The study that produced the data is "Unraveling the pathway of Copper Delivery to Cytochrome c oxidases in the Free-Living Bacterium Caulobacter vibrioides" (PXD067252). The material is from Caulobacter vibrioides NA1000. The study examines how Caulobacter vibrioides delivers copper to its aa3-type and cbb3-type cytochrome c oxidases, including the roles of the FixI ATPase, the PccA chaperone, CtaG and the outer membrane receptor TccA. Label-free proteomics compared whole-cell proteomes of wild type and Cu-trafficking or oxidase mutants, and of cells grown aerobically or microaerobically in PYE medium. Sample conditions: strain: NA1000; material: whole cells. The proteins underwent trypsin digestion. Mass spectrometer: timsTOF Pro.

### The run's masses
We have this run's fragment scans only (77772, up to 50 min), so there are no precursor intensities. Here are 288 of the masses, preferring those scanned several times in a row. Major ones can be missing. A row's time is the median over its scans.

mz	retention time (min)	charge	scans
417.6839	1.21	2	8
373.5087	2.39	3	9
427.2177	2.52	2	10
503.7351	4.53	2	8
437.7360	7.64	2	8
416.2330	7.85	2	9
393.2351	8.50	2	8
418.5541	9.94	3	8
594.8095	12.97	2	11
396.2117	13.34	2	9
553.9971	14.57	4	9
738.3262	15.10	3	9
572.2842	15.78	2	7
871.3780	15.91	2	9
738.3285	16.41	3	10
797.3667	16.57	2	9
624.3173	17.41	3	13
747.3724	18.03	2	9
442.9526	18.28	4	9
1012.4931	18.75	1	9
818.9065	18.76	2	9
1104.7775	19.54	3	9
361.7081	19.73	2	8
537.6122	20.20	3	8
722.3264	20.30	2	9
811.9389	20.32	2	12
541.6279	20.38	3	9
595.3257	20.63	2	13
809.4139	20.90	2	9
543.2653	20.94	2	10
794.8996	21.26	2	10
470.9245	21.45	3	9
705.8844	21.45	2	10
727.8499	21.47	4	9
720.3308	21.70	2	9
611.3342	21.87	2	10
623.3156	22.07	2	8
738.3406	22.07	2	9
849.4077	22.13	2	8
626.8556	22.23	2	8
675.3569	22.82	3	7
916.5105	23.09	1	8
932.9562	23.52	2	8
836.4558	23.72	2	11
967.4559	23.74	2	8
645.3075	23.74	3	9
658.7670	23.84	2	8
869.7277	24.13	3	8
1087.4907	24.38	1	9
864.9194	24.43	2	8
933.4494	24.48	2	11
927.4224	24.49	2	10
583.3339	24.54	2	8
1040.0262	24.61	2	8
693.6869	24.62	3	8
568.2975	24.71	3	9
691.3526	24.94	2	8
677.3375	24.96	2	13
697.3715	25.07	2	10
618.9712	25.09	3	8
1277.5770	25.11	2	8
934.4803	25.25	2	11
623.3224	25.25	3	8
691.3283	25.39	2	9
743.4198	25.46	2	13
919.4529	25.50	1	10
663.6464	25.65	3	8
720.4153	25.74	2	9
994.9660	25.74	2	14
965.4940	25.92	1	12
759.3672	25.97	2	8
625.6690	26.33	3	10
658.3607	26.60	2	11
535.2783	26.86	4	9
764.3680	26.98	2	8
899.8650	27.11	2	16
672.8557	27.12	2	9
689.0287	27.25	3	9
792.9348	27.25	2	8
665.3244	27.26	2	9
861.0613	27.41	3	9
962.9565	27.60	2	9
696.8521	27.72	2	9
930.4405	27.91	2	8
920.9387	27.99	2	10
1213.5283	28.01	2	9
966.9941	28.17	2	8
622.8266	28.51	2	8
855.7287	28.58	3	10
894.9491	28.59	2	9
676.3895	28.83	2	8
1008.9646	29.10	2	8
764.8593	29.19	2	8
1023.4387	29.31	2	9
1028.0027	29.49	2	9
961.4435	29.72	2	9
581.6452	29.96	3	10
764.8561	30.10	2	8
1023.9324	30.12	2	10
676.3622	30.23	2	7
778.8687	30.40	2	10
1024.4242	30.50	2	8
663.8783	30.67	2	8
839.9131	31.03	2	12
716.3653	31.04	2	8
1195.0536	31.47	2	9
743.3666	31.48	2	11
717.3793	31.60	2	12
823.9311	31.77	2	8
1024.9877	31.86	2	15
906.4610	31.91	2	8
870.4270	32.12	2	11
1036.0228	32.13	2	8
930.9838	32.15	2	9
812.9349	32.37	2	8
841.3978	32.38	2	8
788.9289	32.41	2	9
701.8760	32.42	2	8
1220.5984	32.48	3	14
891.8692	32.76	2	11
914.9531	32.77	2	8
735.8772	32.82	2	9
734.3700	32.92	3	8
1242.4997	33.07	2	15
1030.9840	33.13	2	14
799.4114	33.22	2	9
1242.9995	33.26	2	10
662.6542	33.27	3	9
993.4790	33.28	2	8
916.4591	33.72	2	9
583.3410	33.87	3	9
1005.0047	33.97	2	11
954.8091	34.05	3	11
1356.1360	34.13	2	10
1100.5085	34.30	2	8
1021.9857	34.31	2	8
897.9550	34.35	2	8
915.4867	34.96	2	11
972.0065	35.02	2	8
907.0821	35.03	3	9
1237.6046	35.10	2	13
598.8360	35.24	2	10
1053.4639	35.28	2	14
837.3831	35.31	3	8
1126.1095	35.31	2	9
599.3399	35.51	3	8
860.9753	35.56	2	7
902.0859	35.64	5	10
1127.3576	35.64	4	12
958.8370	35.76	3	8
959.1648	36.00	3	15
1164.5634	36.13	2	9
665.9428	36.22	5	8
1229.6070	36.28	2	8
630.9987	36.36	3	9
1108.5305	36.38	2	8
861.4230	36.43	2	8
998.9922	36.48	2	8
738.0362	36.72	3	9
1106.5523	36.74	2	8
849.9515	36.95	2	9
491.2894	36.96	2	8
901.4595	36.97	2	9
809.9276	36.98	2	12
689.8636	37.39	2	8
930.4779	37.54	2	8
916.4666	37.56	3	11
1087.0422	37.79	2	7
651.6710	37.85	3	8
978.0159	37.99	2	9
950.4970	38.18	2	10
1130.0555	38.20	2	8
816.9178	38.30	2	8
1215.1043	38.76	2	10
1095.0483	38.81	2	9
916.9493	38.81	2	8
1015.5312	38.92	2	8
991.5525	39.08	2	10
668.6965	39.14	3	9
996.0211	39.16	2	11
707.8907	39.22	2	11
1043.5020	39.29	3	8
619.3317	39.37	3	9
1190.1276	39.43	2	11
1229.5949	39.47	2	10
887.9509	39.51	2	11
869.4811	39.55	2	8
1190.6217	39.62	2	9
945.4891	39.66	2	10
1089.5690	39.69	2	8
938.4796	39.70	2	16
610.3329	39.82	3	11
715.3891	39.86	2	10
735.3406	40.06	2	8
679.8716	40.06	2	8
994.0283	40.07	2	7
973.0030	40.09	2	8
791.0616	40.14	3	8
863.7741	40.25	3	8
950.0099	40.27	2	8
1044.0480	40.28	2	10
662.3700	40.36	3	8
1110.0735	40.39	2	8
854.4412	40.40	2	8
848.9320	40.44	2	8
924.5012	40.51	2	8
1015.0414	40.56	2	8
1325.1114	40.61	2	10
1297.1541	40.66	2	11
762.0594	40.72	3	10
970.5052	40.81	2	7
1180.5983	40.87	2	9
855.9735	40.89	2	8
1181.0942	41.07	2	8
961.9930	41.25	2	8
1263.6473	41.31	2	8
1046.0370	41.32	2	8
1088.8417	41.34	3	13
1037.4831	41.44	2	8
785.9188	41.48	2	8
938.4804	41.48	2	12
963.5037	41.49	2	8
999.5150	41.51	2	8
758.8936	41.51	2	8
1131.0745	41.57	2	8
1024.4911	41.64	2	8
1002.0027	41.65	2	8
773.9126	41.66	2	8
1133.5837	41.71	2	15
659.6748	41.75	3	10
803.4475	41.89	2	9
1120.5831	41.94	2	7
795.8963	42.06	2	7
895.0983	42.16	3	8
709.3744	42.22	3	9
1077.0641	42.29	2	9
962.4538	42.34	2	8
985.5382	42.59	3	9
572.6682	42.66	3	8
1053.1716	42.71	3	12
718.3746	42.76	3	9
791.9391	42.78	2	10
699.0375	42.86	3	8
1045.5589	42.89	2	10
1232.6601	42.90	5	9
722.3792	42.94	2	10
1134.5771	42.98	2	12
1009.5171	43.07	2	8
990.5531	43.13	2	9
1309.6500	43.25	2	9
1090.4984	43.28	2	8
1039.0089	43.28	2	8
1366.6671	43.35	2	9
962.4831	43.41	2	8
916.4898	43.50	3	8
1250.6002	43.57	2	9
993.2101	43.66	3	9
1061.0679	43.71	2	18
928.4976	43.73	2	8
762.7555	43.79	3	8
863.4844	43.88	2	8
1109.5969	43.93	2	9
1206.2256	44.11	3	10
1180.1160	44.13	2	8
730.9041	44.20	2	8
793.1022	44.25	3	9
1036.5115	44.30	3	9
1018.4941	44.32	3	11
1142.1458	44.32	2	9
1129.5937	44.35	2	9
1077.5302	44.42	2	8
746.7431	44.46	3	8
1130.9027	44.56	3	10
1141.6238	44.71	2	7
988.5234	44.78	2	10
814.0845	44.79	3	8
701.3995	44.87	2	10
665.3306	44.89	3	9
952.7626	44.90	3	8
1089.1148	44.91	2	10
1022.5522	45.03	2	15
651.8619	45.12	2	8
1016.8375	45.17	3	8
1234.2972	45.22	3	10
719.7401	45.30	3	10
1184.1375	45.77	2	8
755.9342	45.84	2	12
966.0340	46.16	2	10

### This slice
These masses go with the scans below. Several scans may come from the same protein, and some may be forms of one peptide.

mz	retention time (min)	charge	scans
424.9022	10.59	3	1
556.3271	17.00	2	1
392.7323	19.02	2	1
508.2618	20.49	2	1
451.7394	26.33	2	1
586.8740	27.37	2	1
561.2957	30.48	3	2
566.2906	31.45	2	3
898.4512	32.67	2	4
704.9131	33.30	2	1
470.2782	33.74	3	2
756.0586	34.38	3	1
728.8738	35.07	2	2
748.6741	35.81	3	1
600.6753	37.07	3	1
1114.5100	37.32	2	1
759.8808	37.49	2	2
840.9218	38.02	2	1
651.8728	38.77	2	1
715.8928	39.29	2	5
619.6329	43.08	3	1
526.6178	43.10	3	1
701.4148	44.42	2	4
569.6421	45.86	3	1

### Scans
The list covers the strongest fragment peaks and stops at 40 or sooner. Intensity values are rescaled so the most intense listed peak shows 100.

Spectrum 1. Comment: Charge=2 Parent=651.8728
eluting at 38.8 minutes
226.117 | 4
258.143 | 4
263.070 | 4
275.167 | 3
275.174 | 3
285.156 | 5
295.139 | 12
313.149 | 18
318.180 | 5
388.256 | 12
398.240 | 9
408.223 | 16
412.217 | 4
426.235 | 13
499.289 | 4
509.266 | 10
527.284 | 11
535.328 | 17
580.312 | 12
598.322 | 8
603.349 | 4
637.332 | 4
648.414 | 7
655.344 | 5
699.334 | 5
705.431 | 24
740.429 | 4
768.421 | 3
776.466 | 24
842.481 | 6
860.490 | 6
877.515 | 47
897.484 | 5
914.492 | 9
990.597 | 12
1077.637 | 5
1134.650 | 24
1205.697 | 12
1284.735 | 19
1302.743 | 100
Candidate peptides:
#1 PAGSITAGLFLQK [99%]
From: Probable cytosol aminopeptidase (pepA, Q9A7M9)
Matched peaks: 226.117 -> b3; 258.143 -> y2-NH3; 275.174 -> y2; 285.156 -> a4; 295.139 -> b4-H2O; 313.149 -> b4; 318.180 -> GLF internal; 388.256 -> y3; 398.240 -> a5; 408.223 -> b5-H2O; 426.235 -> b5; 499.289 -> a6; 509.266 -> b6-H2O; 527.284 -> b6; 535.328 -> y4; 580.312 -> b7-H2O; 598.322 -> b7; 603.349 -> y12(2+); 637.332 -> b8-H2O; 648.414 -> y5; 655.344 -> b8; 705.431 -> y6; 740.429 -> a9; 768.421 -> b9; 776.466 -> y7; 860.490 -> y8-NH3; 877.515 -> y8; 897.484 -> b10-H2O; 990.597 -> y9; 1077.637 -> y10; 1134.650 -> y11; 1205.697 -> y12; 1302.743 -> precursor

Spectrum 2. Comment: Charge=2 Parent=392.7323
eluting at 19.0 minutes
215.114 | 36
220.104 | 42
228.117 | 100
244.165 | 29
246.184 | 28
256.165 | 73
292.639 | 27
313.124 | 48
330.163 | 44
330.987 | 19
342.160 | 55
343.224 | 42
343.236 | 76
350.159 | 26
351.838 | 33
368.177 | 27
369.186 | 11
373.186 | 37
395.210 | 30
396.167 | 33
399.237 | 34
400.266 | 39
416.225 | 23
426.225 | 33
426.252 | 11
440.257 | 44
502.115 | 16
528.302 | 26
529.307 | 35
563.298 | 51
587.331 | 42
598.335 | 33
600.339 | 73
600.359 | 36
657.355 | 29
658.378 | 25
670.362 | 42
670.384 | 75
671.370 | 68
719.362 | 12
Candidate peptides:
#1 IAAADPVK [80%]
#2 LAALGDPK [15%]
More than one peptide fits the precursor and some of the fragments.
From: Probable cytosol aminopeptidase (pepA, Q9A7M9), if the peptide is right
Matched peaks (first sequence): 246.184 -> y2; 256.165 -> b3; 343.236 -> y3; 440.257 -> y4-H2O; 529.307 -> y5; 600.339 -> y6; 671.370 -> y7

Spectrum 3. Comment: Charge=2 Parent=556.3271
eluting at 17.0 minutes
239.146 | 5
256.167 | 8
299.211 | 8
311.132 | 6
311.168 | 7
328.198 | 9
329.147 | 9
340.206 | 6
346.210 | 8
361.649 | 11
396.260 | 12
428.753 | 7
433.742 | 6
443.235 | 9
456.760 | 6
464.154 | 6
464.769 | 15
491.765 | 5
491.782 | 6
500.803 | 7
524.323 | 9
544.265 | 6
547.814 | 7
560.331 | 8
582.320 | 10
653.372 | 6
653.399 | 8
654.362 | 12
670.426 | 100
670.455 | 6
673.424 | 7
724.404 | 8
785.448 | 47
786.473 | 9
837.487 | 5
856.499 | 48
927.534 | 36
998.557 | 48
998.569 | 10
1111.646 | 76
Candidate peptides:
#1 IAAADPVKAQK [99%]
From: Probable cytosol aminopeptidase (pepA, Q9A7M9)
Matched peaks: 256.167 -> b3; 299.211 -> VKA internal; 328.198 -> y3-H2O; 329.147 -> AAAD internal; 346.210 -> y3; 396.260 -> PVKA internal; 428.753 -> y8(2+); 524.323 -> PVKAQ internal; 547.814 -> precursor-NH3(2+); 653.399 -> y6-NH3; 670.426 -> y6; 785.448 -> y7; 837.487 -> b9; 856.499 -> y8; 927.534 -> y9; 998.557 -> y10; 1111.646 -> precursor

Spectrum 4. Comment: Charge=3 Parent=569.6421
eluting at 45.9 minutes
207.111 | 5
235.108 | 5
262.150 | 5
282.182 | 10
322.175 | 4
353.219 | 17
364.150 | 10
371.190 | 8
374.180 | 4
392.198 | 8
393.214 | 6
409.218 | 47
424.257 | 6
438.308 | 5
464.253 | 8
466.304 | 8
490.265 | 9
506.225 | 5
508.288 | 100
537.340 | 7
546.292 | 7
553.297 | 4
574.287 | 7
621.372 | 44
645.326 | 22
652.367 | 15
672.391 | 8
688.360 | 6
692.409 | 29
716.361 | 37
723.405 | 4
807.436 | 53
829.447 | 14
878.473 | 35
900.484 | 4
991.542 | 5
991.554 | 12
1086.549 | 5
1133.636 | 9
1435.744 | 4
Candidate peptides:
#1 AYEPLAALADAIVFSR [99%]
From: Probable cytosol aminopeptidase (pepA, Q9A7M9)
Matched peaks: 207.111 -> a2; 235.108 -> b2; 262.150 -> y2; 282.182 -> PLA internal; 353.219 -> PLAA internal; 364.150 -> b3; 371.190 -> ALAD internal; 392.198 -> y3-NH3; 409.218 -> y3; 466.304 -> PLAAL internal; 508.288 -> y4; 537.340 -> PLAALA internal; 546.292 -> a5; 574.287 -> b5; 621.372 -> y5; 645.326 -> b6; 672.391 -> y13(2+); 692.409 -> y6; 716.361 -> b7; 807.436 -> y7; 829.447 -> b8; 878.473 -> y8; 900.484 -> b9; 991.554 -> y9; 1086.549 -> b11; 1133.636 -> y11

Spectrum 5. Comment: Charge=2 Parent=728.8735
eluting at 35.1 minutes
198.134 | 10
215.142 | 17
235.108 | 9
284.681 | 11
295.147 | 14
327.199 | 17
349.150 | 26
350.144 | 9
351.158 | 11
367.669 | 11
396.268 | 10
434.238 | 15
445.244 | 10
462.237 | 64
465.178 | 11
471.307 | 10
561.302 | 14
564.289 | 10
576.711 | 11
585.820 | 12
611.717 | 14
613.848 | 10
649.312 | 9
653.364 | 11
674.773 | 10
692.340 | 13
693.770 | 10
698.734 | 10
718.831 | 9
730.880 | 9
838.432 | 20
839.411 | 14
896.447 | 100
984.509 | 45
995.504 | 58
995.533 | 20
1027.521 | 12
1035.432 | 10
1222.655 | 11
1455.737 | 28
Candidate peptides:
#1 AYNLVGGETLTYR [99%]
From: NADH-ubiquinone oxidoreductase (CCNA_03538, A0A0H3CF78)
Matched peaks: 235.108 -> b2; 349.150 -> b3; 434.238 -> a4; 462.237 -> b4; 561.302 -> b5; 653.364 -> y5; 839.411 -> y7; 896.447 -> y8; 995.504 -> y9; 1222.655 -> y11

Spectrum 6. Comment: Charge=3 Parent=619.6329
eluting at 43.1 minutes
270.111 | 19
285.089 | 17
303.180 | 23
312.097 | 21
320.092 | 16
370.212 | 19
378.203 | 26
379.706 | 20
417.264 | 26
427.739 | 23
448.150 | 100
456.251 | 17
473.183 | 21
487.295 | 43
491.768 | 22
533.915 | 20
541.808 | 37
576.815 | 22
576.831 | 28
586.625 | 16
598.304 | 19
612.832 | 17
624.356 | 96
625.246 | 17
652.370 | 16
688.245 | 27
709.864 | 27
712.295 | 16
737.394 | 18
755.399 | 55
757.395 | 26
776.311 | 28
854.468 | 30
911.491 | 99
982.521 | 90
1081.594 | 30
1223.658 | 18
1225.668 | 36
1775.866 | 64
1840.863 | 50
Candidate peptides:
#1 WDM[Oxidation]GGAAAVAGVMHALAGR [99%]
From: Probable cytosol aminopeptidase (pepA, Q9A7M9)
Matched peaks: 303.180 -> y3; 320.092 -> DM[Oxidation]G internal; 378.203 -> y7(2+); 427.739 -> y8(2+); 456.251 -> y9(2+); 487.295 -> y5; 491.768 -> y10(2+); 576.815 -> y12(2+); 598.304 -> precursor-CH4SO(3+); 624.356 -> y6; 755.399 -> y7; 776.311 -> b8; 854.468 -> y8; 911.491 -> y9; 982.521 -> y10; 1081.594 -> y11; 1223.658 -> y13

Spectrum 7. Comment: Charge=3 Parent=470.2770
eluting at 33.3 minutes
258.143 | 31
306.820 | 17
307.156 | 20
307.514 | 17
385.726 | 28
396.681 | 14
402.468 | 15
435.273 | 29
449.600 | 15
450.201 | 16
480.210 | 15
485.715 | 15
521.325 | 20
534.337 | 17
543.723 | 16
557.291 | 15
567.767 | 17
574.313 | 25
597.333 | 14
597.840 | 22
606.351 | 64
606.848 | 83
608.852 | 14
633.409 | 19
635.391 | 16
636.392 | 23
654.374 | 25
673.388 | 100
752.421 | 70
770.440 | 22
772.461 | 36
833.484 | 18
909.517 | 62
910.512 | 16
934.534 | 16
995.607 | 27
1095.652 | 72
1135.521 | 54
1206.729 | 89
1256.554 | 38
Candidate peptides:
#1 TTLALHVVAEVQK [90%]
From: Protein RecA (recA, B8H3I7)
Matched peaks: 258.143 -> y2-NH3; 435.273 -> LALH internal; 557.291 -> y5-NH3; 574.313 -> y5; 673.388 -> y6; 772.461 -> y7; 909.517 -> y8; 1206.729 -> y11

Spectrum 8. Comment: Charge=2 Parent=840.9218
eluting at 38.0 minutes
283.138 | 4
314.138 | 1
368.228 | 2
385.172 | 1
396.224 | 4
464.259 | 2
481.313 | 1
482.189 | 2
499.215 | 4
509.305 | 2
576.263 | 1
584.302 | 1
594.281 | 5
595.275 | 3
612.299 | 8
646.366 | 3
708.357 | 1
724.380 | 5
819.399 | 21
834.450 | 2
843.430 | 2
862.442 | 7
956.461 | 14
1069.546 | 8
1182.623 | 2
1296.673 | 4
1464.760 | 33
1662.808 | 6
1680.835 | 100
Candidate peptides:
#1 SEPANILHPEEFAAR [99%]
From: Probable cytosol aminopeptidase (pepA, Q9A7M9)
Matched peaks: 283.138 -> PAN internal; 314.138 -> b3; 385.172 -> b4; 396.224 -> PANI internal; 464.259 -> y4; 482.189 -> b5-NH3; 499.215 -> b5; 509.305 -> PANIL internal; 584.302 -> a6; 594.281 -> b6-H2O; 595.275 -> b6-NH3; 612.299 -> b6; 646.366 -> PANILH internal; 708.357 -> b7-NH3; 724.380 -> y13-NH3(2+); 819.399 -> y7; 834.450 -> a8; 862.442 -> b8; 956.461 -> y8; 1069.546 -> y9; 1182.623 -> y10; 1296.673 -> y11; 1464.760 -> y13; 1680.835 -> precursor

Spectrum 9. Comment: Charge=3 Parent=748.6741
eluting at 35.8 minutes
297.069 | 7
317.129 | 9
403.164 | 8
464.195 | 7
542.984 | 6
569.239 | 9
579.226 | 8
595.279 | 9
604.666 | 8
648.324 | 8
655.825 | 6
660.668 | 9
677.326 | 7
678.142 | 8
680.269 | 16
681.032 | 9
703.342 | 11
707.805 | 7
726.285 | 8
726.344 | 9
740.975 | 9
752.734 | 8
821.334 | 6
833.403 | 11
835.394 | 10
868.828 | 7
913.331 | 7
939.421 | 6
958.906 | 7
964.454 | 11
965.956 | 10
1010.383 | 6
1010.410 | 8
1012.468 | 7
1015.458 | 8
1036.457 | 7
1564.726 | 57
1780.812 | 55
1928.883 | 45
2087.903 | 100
Candidate peptides:
#1 GVC[Carbamidomethyl]FDTGGISIKPADGM[Oxidation]EDMK [50%]
#2 GVC[Carbamidomethyl]FDTGGISIKPADGMEDM[Oxidation]K [35%]
Localization is not certain.
From: Probable cytosol aminopeptidase (pepA, Q9A7M9)
Matched peaks (first sequence): 317.129 -> b3; 464.195 -> b4; 569.239 -> y10(2+); 579.226 -> b5; 680.269 -> b6; 726.285 -> y6; 833.403 -> y16(2+); 964.454 -> y18(2+); 1564.726 -> y15; 1780.812 -> y17; 2087.903 -> y19

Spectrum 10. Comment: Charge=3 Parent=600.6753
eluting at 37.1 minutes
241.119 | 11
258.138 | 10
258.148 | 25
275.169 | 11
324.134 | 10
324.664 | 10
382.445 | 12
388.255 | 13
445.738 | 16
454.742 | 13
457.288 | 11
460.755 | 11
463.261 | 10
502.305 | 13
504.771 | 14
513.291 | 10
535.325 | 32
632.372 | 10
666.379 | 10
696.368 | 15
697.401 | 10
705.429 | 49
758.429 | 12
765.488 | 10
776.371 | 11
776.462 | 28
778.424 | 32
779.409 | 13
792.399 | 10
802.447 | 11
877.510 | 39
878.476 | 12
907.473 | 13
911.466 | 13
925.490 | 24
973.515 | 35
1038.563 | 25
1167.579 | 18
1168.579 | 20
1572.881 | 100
Against scan 1, the neutral mass is about 497.27 Da heavier. The peaks in common include that scan's y2, y3, y4, y6, y7 and y8.
Candidate peptides:
#1 NIGGRPAGSITAGLFLQK [99%]
From: Probable cytosol aminopeptidase (pepA, Q9A7M9)
Matched peaks: 258.148 -> y2-NH3; 275.169 -> y2; 388.255 -> y3; 535.325 -> y4; 705.429 -> y6; 758.429 -> y15(2+); 776.462 -> y7; 778.424 -> y16-NH3(2+); 792.399 -> b9-H2O; 877.510 -> y8; 1572.881 -> y16

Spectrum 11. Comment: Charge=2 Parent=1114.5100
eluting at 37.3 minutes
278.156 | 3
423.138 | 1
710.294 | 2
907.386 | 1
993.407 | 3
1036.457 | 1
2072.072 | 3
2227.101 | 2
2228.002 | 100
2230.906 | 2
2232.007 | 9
Candidate peptides:
#1 GVC[Carbamidomethyl]FDTGGISIKPADGMEDMK [90%]
From: Probable cytosol aminopeptidase (pepA, Q9A7M9)
Matched peaks: 278.156 -> y2; 710.294 -> y6; 907.386 -> b9; 993.407 -> y9; 1036.457 -> y19(2+); 2228.002 -> precursor

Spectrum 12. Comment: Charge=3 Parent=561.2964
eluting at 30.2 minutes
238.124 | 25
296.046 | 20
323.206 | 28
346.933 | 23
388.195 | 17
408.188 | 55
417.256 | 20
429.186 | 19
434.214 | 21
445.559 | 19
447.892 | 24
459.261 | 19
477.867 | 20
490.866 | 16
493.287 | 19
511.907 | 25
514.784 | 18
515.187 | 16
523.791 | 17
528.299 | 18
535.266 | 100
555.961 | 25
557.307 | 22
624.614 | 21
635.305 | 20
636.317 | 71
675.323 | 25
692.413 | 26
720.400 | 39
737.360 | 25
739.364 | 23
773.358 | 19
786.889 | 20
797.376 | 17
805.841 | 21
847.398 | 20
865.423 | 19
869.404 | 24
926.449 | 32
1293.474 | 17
Candidate peptides:
#1 LAKPFYPGATTAMGTR [90%]
From: NADH-ubiquinone oxidoreductase (CCNA_03538, A0A0H3CF78)
Matched peaks: 514.784 -> b10-H2O(2+); 523.791 -> b10(2+); 535.266 -> y5; 636.317 -> y6; 692.413 -> a6; 720.400 -> b6; 737.360 -> y7; 847.398 -> y9-H2O; 865.423 -> y9

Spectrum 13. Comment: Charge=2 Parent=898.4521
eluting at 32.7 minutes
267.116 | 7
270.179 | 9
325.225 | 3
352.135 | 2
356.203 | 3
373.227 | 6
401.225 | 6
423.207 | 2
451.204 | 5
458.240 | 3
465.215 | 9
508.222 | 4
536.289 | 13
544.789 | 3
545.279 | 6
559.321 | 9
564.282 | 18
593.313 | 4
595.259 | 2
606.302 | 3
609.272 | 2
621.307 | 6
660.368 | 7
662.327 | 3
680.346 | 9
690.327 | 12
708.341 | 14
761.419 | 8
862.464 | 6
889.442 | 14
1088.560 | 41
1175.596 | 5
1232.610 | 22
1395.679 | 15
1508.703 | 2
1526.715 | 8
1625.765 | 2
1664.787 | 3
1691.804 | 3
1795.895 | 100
Candidate peptides:
#1 IGVMYGSPETTTGGNALK [99%]
From: Protein RecA (recA, B8H3I7)
Matched peaks: 270.179 -> b3; 352.135 -> MYG internal; 373.227 -> a4; 401.225 -> b4; 451.204 -> GVMY internal; 536.289 -> a5; 544.789 -> y11(2+); 559.321 -> y6; 564.282 -> b5; 593.313 -> a6; 621.307 -> b6; 660.368 -> y7; 680.346 -> a7; 690.327 -> b7-H2O; 708.341 -> b7; 761.419 -> y8; 862.464 -> y9; 889.442 -> precursor-H2O(2+); 1088.560 -> y11; 1175.596 -> y12; 1232.610 -> y13; 1395.679 -> y14; 1508.703 -> y15-H2O; 1526.715 -> y15; 1625.765 -> y16; 1664.787 -> y17-H2O; 1795.895 -> precursor

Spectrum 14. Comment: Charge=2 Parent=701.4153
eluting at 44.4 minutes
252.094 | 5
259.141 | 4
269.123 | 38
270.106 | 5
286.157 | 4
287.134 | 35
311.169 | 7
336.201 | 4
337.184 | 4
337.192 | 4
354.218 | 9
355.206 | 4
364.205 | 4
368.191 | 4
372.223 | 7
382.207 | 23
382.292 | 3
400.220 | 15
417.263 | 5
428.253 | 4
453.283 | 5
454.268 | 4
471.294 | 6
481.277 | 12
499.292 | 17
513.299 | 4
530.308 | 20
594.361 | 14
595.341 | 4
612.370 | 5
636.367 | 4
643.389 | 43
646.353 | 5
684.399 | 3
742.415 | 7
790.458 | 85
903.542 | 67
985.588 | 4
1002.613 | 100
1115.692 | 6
Candidate peptides:
#1 ANTIVIFINQIR [99%]
From: Protein RecA (recA, B8H3I7)
Matched peaks: 259.141 -> a3; 269.123 -> b3-H2O; 270.106 -> b3-NH3; 287.134 -> b3; 372.223 -> a4; 382.207 -> b4-H2O; 400.220 -> b4; 428.253 -> NTIV internal; 471.294 -> a5; 481.277 -> b5-H2O; 499.292 -> b5; 530.308 -> y4; 594.361 -> b6-H2O; 595.341 -> b6-NH3; 612.370 -> b6; 643.389 -> y5; 742.415 -> b7-NH3; 790.458 -> y6; 903.542 -> y7; 985.588 -> y8-NH3; 1002.613 -> y8; 1115.692 -> y9

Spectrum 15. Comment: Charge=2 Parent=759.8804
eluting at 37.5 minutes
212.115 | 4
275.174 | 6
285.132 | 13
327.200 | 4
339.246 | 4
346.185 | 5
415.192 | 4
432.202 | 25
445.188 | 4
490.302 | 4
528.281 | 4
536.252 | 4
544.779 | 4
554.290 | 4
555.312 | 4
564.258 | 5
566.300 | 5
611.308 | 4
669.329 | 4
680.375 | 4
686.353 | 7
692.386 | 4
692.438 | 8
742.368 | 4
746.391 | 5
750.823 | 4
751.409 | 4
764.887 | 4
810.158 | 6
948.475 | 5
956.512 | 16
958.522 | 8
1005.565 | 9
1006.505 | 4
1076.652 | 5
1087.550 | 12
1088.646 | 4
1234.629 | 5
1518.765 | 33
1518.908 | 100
Candidate peptides:
#1 FHFMPLSGAGEGLR [90%]
From: NADH-ubiquinone oxidoreductase (CCNA_03538, A0A0H3CF78)
Matched peaks: 285.132 -> b2; 432.202 -> b3; 686.353 -> y13(2+); 746.391 -> y8; 956.512 -> y10; 1087.550 -> y11; 1234.629 -> y12

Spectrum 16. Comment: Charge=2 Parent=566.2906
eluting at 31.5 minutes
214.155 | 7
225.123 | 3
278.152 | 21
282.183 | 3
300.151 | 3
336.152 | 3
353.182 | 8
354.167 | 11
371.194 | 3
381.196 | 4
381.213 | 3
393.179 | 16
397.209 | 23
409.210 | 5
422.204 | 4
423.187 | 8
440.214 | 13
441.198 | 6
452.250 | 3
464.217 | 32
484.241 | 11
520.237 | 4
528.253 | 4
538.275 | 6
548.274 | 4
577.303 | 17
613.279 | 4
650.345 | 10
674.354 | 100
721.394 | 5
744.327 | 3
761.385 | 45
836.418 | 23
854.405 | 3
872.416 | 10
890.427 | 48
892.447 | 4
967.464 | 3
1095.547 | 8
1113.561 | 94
Candidate peptides:
#1 QIESPIADMK [99%]
From: Probable cytosol aminopeptidase (pepA, Q9A7M9)
Matched peaks: 214.155 -> a2; 225.123 -> b2-NH3; 278.152 -> y2; 282.183 -> PIA internal; 353.182 -> b3-H2O; 354.167 -> b3-NH3; 371.194 -> b3; 381.196 -> y7(2+); 393.179 -> y3; 397.209 -> PIAD internal; 440.214 -> b4-H2O; 441.198 -> b4-NH3; 464.217 -> y4; 577.303 -> y5; 650.345 -> b6-H2O; 674.354 -> y6; 721.394 -> b7-H2O; 761.385 -> y7; 836.418 -> b8-H2O; 872.416 -> y8-H2O; 890.427 -> y8; 967.464 -> b9-H2O

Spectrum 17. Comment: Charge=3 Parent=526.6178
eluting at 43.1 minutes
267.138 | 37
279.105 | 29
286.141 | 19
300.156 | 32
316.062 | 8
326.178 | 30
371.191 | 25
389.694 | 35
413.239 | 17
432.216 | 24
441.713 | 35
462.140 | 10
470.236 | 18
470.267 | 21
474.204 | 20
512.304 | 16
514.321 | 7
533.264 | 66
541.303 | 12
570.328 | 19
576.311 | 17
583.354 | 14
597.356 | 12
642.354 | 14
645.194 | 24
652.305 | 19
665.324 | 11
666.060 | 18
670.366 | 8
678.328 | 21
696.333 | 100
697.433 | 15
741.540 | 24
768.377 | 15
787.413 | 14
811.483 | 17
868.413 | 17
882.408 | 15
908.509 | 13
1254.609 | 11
Candidate peptides:
#1 LVLADALWYTQER [99%]
From: Probable cytosol aminopeptidase (pepA, Q9A7M9)
Matched peaks: 267.138 -> y4(2+); 300.156 -> LAD internal; 371.191 -> LADA internal; 432.216 -> y3; 441.713 -> y6(2+); 512.304 -> b5; 533.264 -> y4; 583.354 -> b6; 678.328 -> y5-H2O; 696.333 -> y5; 882.408 -> y6

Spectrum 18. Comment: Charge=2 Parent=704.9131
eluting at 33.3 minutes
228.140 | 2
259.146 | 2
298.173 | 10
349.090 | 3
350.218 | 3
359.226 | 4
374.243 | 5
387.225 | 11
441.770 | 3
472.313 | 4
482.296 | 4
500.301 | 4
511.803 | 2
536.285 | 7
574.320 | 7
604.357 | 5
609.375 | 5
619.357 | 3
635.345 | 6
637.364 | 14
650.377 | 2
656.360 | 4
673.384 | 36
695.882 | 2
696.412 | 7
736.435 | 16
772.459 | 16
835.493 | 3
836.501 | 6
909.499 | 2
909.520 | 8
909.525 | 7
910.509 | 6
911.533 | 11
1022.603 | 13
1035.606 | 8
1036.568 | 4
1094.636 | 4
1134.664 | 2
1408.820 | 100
Same neutral mass as scan 7, at another charge and at about the same time. Recurring here: scan 7's y5, y6, y7 and y8.
Candidate peptides:
#1 TTLALHVVAEVQK [99%]
From: Protein RecA (recA, B8H3I7)
Matched peaks: 298.173 -> b3-H2O; 350.218 -> LHV internal; 359.226 -> a4; 374.243 -> y3; 387.225 -> b4; 472.313 -> a5; 482.296 -> b5-H2O; 500.301 -> b5; 511.803 -> y9(2+); 574.320 -> y5; 609.375 -> a6; 619.357 -> b6-H2O; 637.364 -> b6; 656.360 -> y6-NH3; 673.384 -> y6; 696.412 -> precursor-NH3(2+); 736.435 -> b7; 772.459 -> y7; 835.493 -> b8; 909.520 -> y8; 1022.603 -> y9; 1134.664 -> b11; 1408.820 -> precursor

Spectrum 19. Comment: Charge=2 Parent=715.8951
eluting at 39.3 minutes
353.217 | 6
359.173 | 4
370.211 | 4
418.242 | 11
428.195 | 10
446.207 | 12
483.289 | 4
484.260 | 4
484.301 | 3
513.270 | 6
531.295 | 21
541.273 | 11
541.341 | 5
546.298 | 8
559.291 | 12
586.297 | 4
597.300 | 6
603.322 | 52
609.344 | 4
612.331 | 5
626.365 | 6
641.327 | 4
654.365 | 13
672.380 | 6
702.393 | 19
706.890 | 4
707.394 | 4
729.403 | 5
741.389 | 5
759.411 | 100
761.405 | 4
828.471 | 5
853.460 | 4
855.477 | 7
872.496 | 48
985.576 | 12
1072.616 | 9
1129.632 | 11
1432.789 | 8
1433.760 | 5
Candidate peptides:
#1 LGMGSLLGVGQGSVR [99%]
From: Probable cytosol aminopeptidase (pepA, Q9A7M9)
Matched peaks: 359.173 -> b4; 418.242 -> y4; 428.195 -> b5-H2O; 446.207 -> b5; 531.295 -> a6; 541.273 -> b6-H2O; 546.298 -> y5; 559.291 -> b6; 586.297 -> y6-NH3; 603.322 -> y6; 654.365 -> b7-H2O; 672.380 -> b7; 702.393 -> y7; 706.890 -> precursor-H2O(2+); 707.394 -> precursor-H2O(2+) 13C; 729.403 -> b8; 741.389 -> y8-H2O; 759.411 -> y8; 828.471 -> b9; 855.477 -> y9-NH3; 872.496 -> y9; 985.576 -> y10; 1072.616 -> y11; 1129.632 -> y12

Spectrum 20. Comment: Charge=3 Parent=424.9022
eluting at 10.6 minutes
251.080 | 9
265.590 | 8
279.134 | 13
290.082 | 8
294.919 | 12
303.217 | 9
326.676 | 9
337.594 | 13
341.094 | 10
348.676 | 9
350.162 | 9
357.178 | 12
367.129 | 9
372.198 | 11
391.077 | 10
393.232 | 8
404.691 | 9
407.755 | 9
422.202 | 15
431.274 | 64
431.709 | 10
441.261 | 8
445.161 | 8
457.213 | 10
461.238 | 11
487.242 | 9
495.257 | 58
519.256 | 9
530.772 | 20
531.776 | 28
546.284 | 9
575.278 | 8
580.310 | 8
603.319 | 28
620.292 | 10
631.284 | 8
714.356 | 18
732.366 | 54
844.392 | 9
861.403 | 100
Candidate peptides:
#1 LVAKEEGDKQR [99%]
From: Protein RecA (recA, B8H3I7)
Matched peaks: 422.202 -> y7-H2O(2+); 431.274 -> y3; 495.257 -> y8(2+); 530.772 -> y9(2+); 580.310 -> y10(2+); 603.319 -> y5; 714.356 -> y6-H2O; 732.366 -> y6; 844.392 -> y7-NH3; 861.403 -> y7

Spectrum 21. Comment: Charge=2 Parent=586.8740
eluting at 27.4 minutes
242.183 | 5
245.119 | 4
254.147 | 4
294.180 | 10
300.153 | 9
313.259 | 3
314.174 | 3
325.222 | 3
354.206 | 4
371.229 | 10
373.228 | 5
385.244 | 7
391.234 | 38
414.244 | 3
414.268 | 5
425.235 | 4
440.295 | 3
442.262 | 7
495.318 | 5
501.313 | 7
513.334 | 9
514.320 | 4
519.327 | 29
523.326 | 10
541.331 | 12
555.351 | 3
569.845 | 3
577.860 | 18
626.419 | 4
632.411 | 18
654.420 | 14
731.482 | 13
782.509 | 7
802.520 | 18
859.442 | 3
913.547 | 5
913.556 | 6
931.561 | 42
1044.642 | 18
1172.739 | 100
Candidate peptides:
#1 KIEAVIKPFK [99%]
From: Nitrogen regulatory protein P-II (glnB, A0A0H3C8U4)
Matched peaks: 242.183 -> b2; 294.180 -> y2; 300.153 -> EAV internal; 354.206 -> b3-NH3; 371.229 -> b3; 391.234 -> y3; 414.268 -> a4; 425.235 -> b4-NH3; 440.295 -> b8(2+); 442.262 -> b4; 501.313 -> y4-H2O; 513.334 -> a5; 514.320 -> y9-NH3(2+); 519.327 -> y4; 523.326 -> b5-H2O; 541.331 -> b5; 577.860 -> precursor-H2O(2+); 626.419 -> a6; 632.411 -> y5; 654.420 -> b6; 731.482 -> y6; 782.509 -> b7; 802.520 -> y7; 913.547 -> y8-H2O; 931.561 -> y8; 1044.642 -> y9; 1172.739 -> precursor

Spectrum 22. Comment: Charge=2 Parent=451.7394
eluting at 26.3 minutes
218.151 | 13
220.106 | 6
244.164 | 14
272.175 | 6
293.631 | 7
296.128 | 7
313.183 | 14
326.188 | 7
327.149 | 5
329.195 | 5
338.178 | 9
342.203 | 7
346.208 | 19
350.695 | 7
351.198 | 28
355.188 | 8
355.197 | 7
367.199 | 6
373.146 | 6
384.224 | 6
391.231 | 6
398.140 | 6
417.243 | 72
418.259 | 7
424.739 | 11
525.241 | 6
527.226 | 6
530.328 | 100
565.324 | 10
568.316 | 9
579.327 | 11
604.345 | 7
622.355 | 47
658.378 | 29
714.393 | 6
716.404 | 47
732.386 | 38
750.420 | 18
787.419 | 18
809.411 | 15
Candidate peptides:
#1 DAWIAQAK [99%]
From: Uncharacterized protein (CCNA_01154, A0A0H3C7F4)
Matched peaks: 218.151 -> y2; 346.208 -> y3; 373.146 -> b3; 384.224 -> IAQA internal; 417.243 -> y4; 530.328 -> y5; 716.404 -> y6

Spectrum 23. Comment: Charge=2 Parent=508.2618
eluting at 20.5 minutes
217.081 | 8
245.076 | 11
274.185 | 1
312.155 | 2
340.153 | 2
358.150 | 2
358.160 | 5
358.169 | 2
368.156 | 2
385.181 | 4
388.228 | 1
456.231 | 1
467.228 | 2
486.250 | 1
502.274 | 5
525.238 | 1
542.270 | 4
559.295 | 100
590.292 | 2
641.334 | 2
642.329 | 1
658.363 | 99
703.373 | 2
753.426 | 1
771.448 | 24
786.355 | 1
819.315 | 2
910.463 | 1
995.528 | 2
Candidate peptides:
#1 DEIVGNNVR [99%]
From: Protein RecA (recA, B8H3I7)
Matched peaks: 217.081 -> a2; 245.076 -> b2; 274.185 -> y2; 340.153 -> b3-H2O; 358.160 -> b3; 385.181 -> VGNN internal; 388.228 -> y3; 502.274 -> y4; 542.270 -> y5-NH3; 559.295 -> y5; 641.334 -> y6-NH3; 658.363 -> y6; 771.448 -> y7

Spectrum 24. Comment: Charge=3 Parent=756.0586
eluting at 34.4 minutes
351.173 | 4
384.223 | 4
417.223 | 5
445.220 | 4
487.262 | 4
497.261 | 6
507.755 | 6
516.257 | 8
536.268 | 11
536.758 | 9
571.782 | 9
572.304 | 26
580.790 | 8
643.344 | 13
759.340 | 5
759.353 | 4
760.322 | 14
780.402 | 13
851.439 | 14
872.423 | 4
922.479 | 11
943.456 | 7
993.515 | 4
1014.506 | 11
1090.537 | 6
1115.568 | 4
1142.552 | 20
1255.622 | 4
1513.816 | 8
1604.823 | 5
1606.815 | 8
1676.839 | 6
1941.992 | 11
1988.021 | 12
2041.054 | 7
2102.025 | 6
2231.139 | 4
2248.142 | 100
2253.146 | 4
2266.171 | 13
Candidate peptides:
#1 QPVHAEDLAAGALAAAHAPAAADK [90%]
From: NADH-ubiquinone oxidoreductase (CCNA_03538, A0A0H3CF78)
Matched peaks: 417.223 -> y9-H2O(2+); 445.220 -> b4-NH3; 497.261 -> y11(2+); 507.755 -> b10-H2O(2+); 516.257 -> b5-NH3; 536.268 -> b11-H2O(2+); 536.758 -> b11-NH3(2+); 571.782 -> b12-H2O(2+); 572.304 -> y6; 580.790 -> b12(2+); 643.344 -> y7; 759.340 -> b7-H2O; 760.322 -> b7-NH3; 780.402 -> y8; 851.439 -> y9; 872.423 -> b8-H2O; 922.479 -> y10; 993.515 -> y11; 1014.506 -> b10-H2O; 1142.552 -> b12-H2O; 1606.815 -> b17-NH3; 1941.992 -> y21; 1988.021 -> b22-NH3; 2041.054 -> y22; 2266.171 -> precursor

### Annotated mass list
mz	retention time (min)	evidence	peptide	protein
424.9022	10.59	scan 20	LVAKEEGDKQR	recA
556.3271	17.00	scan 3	IAAADPVKAQK	pepA
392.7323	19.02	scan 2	IAAADPVK (uncertain)	pepA, if the peptide is right
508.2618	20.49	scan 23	DEIVGNNVR	recA
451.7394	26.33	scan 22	DAWIAQAK	Uncharacterized protein (A0A0H3C7F4)
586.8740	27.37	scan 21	KIEAVIKPFK	glnB
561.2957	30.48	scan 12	LAKPFYPGATTAMGTR	NADH-ubiquinone oxidoreductase (A0A0H3CF78)
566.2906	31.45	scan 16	QIESPIADMK	pepA
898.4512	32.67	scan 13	IGVMYGSPETTTGGNALK	recA
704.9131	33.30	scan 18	TTLALHVVAEVQK	recA
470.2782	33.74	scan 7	TTLALHVVAEVQK	recA
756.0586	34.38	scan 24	QPVHAEDLAAGALAAAHAPAAADK	NADH-ubiquinone oxidoreductase (A0A0H3CF78)
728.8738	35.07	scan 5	AYNLVGGETLTYR	NADH-ubiquinone oxidoreductase (A0A0H3CF78)
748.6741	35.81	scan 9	GVC[Carbamidomethyl]FDTGGISIKPADGM[Oxidation]EDMK (site uncertain)	pepA
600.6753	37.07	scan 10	NIGGRPAGSITAGLFLQK	pepA
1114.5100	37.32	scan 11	GVC[Carbamidomethyl]FDTGGISIKPADGMEDMK	pepA
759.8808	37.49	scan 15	FHFMPLSGAGEGLR	NADH-ubiquinone oxidoreductase (A0A0H3CF78)
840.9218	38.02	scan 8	SEPANILHPEEFAAR	pepA
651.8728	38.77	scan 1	PAGSITAGLFLQK	pepA
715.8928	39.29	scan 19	LGMGSLLGVGQGSVR	pepA
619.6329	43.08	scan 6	WDM[Oxidation]GGAAAVAGVMHALAGR	pepA
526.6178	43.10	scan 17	LVLADALWYTQER	pepA
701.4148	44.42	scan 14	ANTIVIFINQIR	recA
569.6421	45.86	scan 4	AYEPLAALADAIVFSR	pepA

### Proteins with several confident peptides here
- Scans 1, 3, 4, 6, 8, 9, 10, 11, 16, 17 and 19: 10 peptides of Probable cytosol aminopeptidase (pepA, Q9A7M9). These scans cover residues 153-179, 183-197, 219-233, 259-298, 345-357 and 418-445 of its 493 residues. Scan 2 may belong here too.
- Scans 5, 12, 15 and 24: 4 peptides of NADH-ubiquinone oxidoreductase (CCNA_03538, A0A0H3CF78). These scans cover residues 164-214 and 244-259 of its 289 residues.
- Scans 7, 13, 14, 18, 20 and 23: 5 peptides of Protein RecA (recA, B8H3I7). These scans cover residues 9-19, 84-96, 196-207, 210-227 and 246-254 of its 356 residues.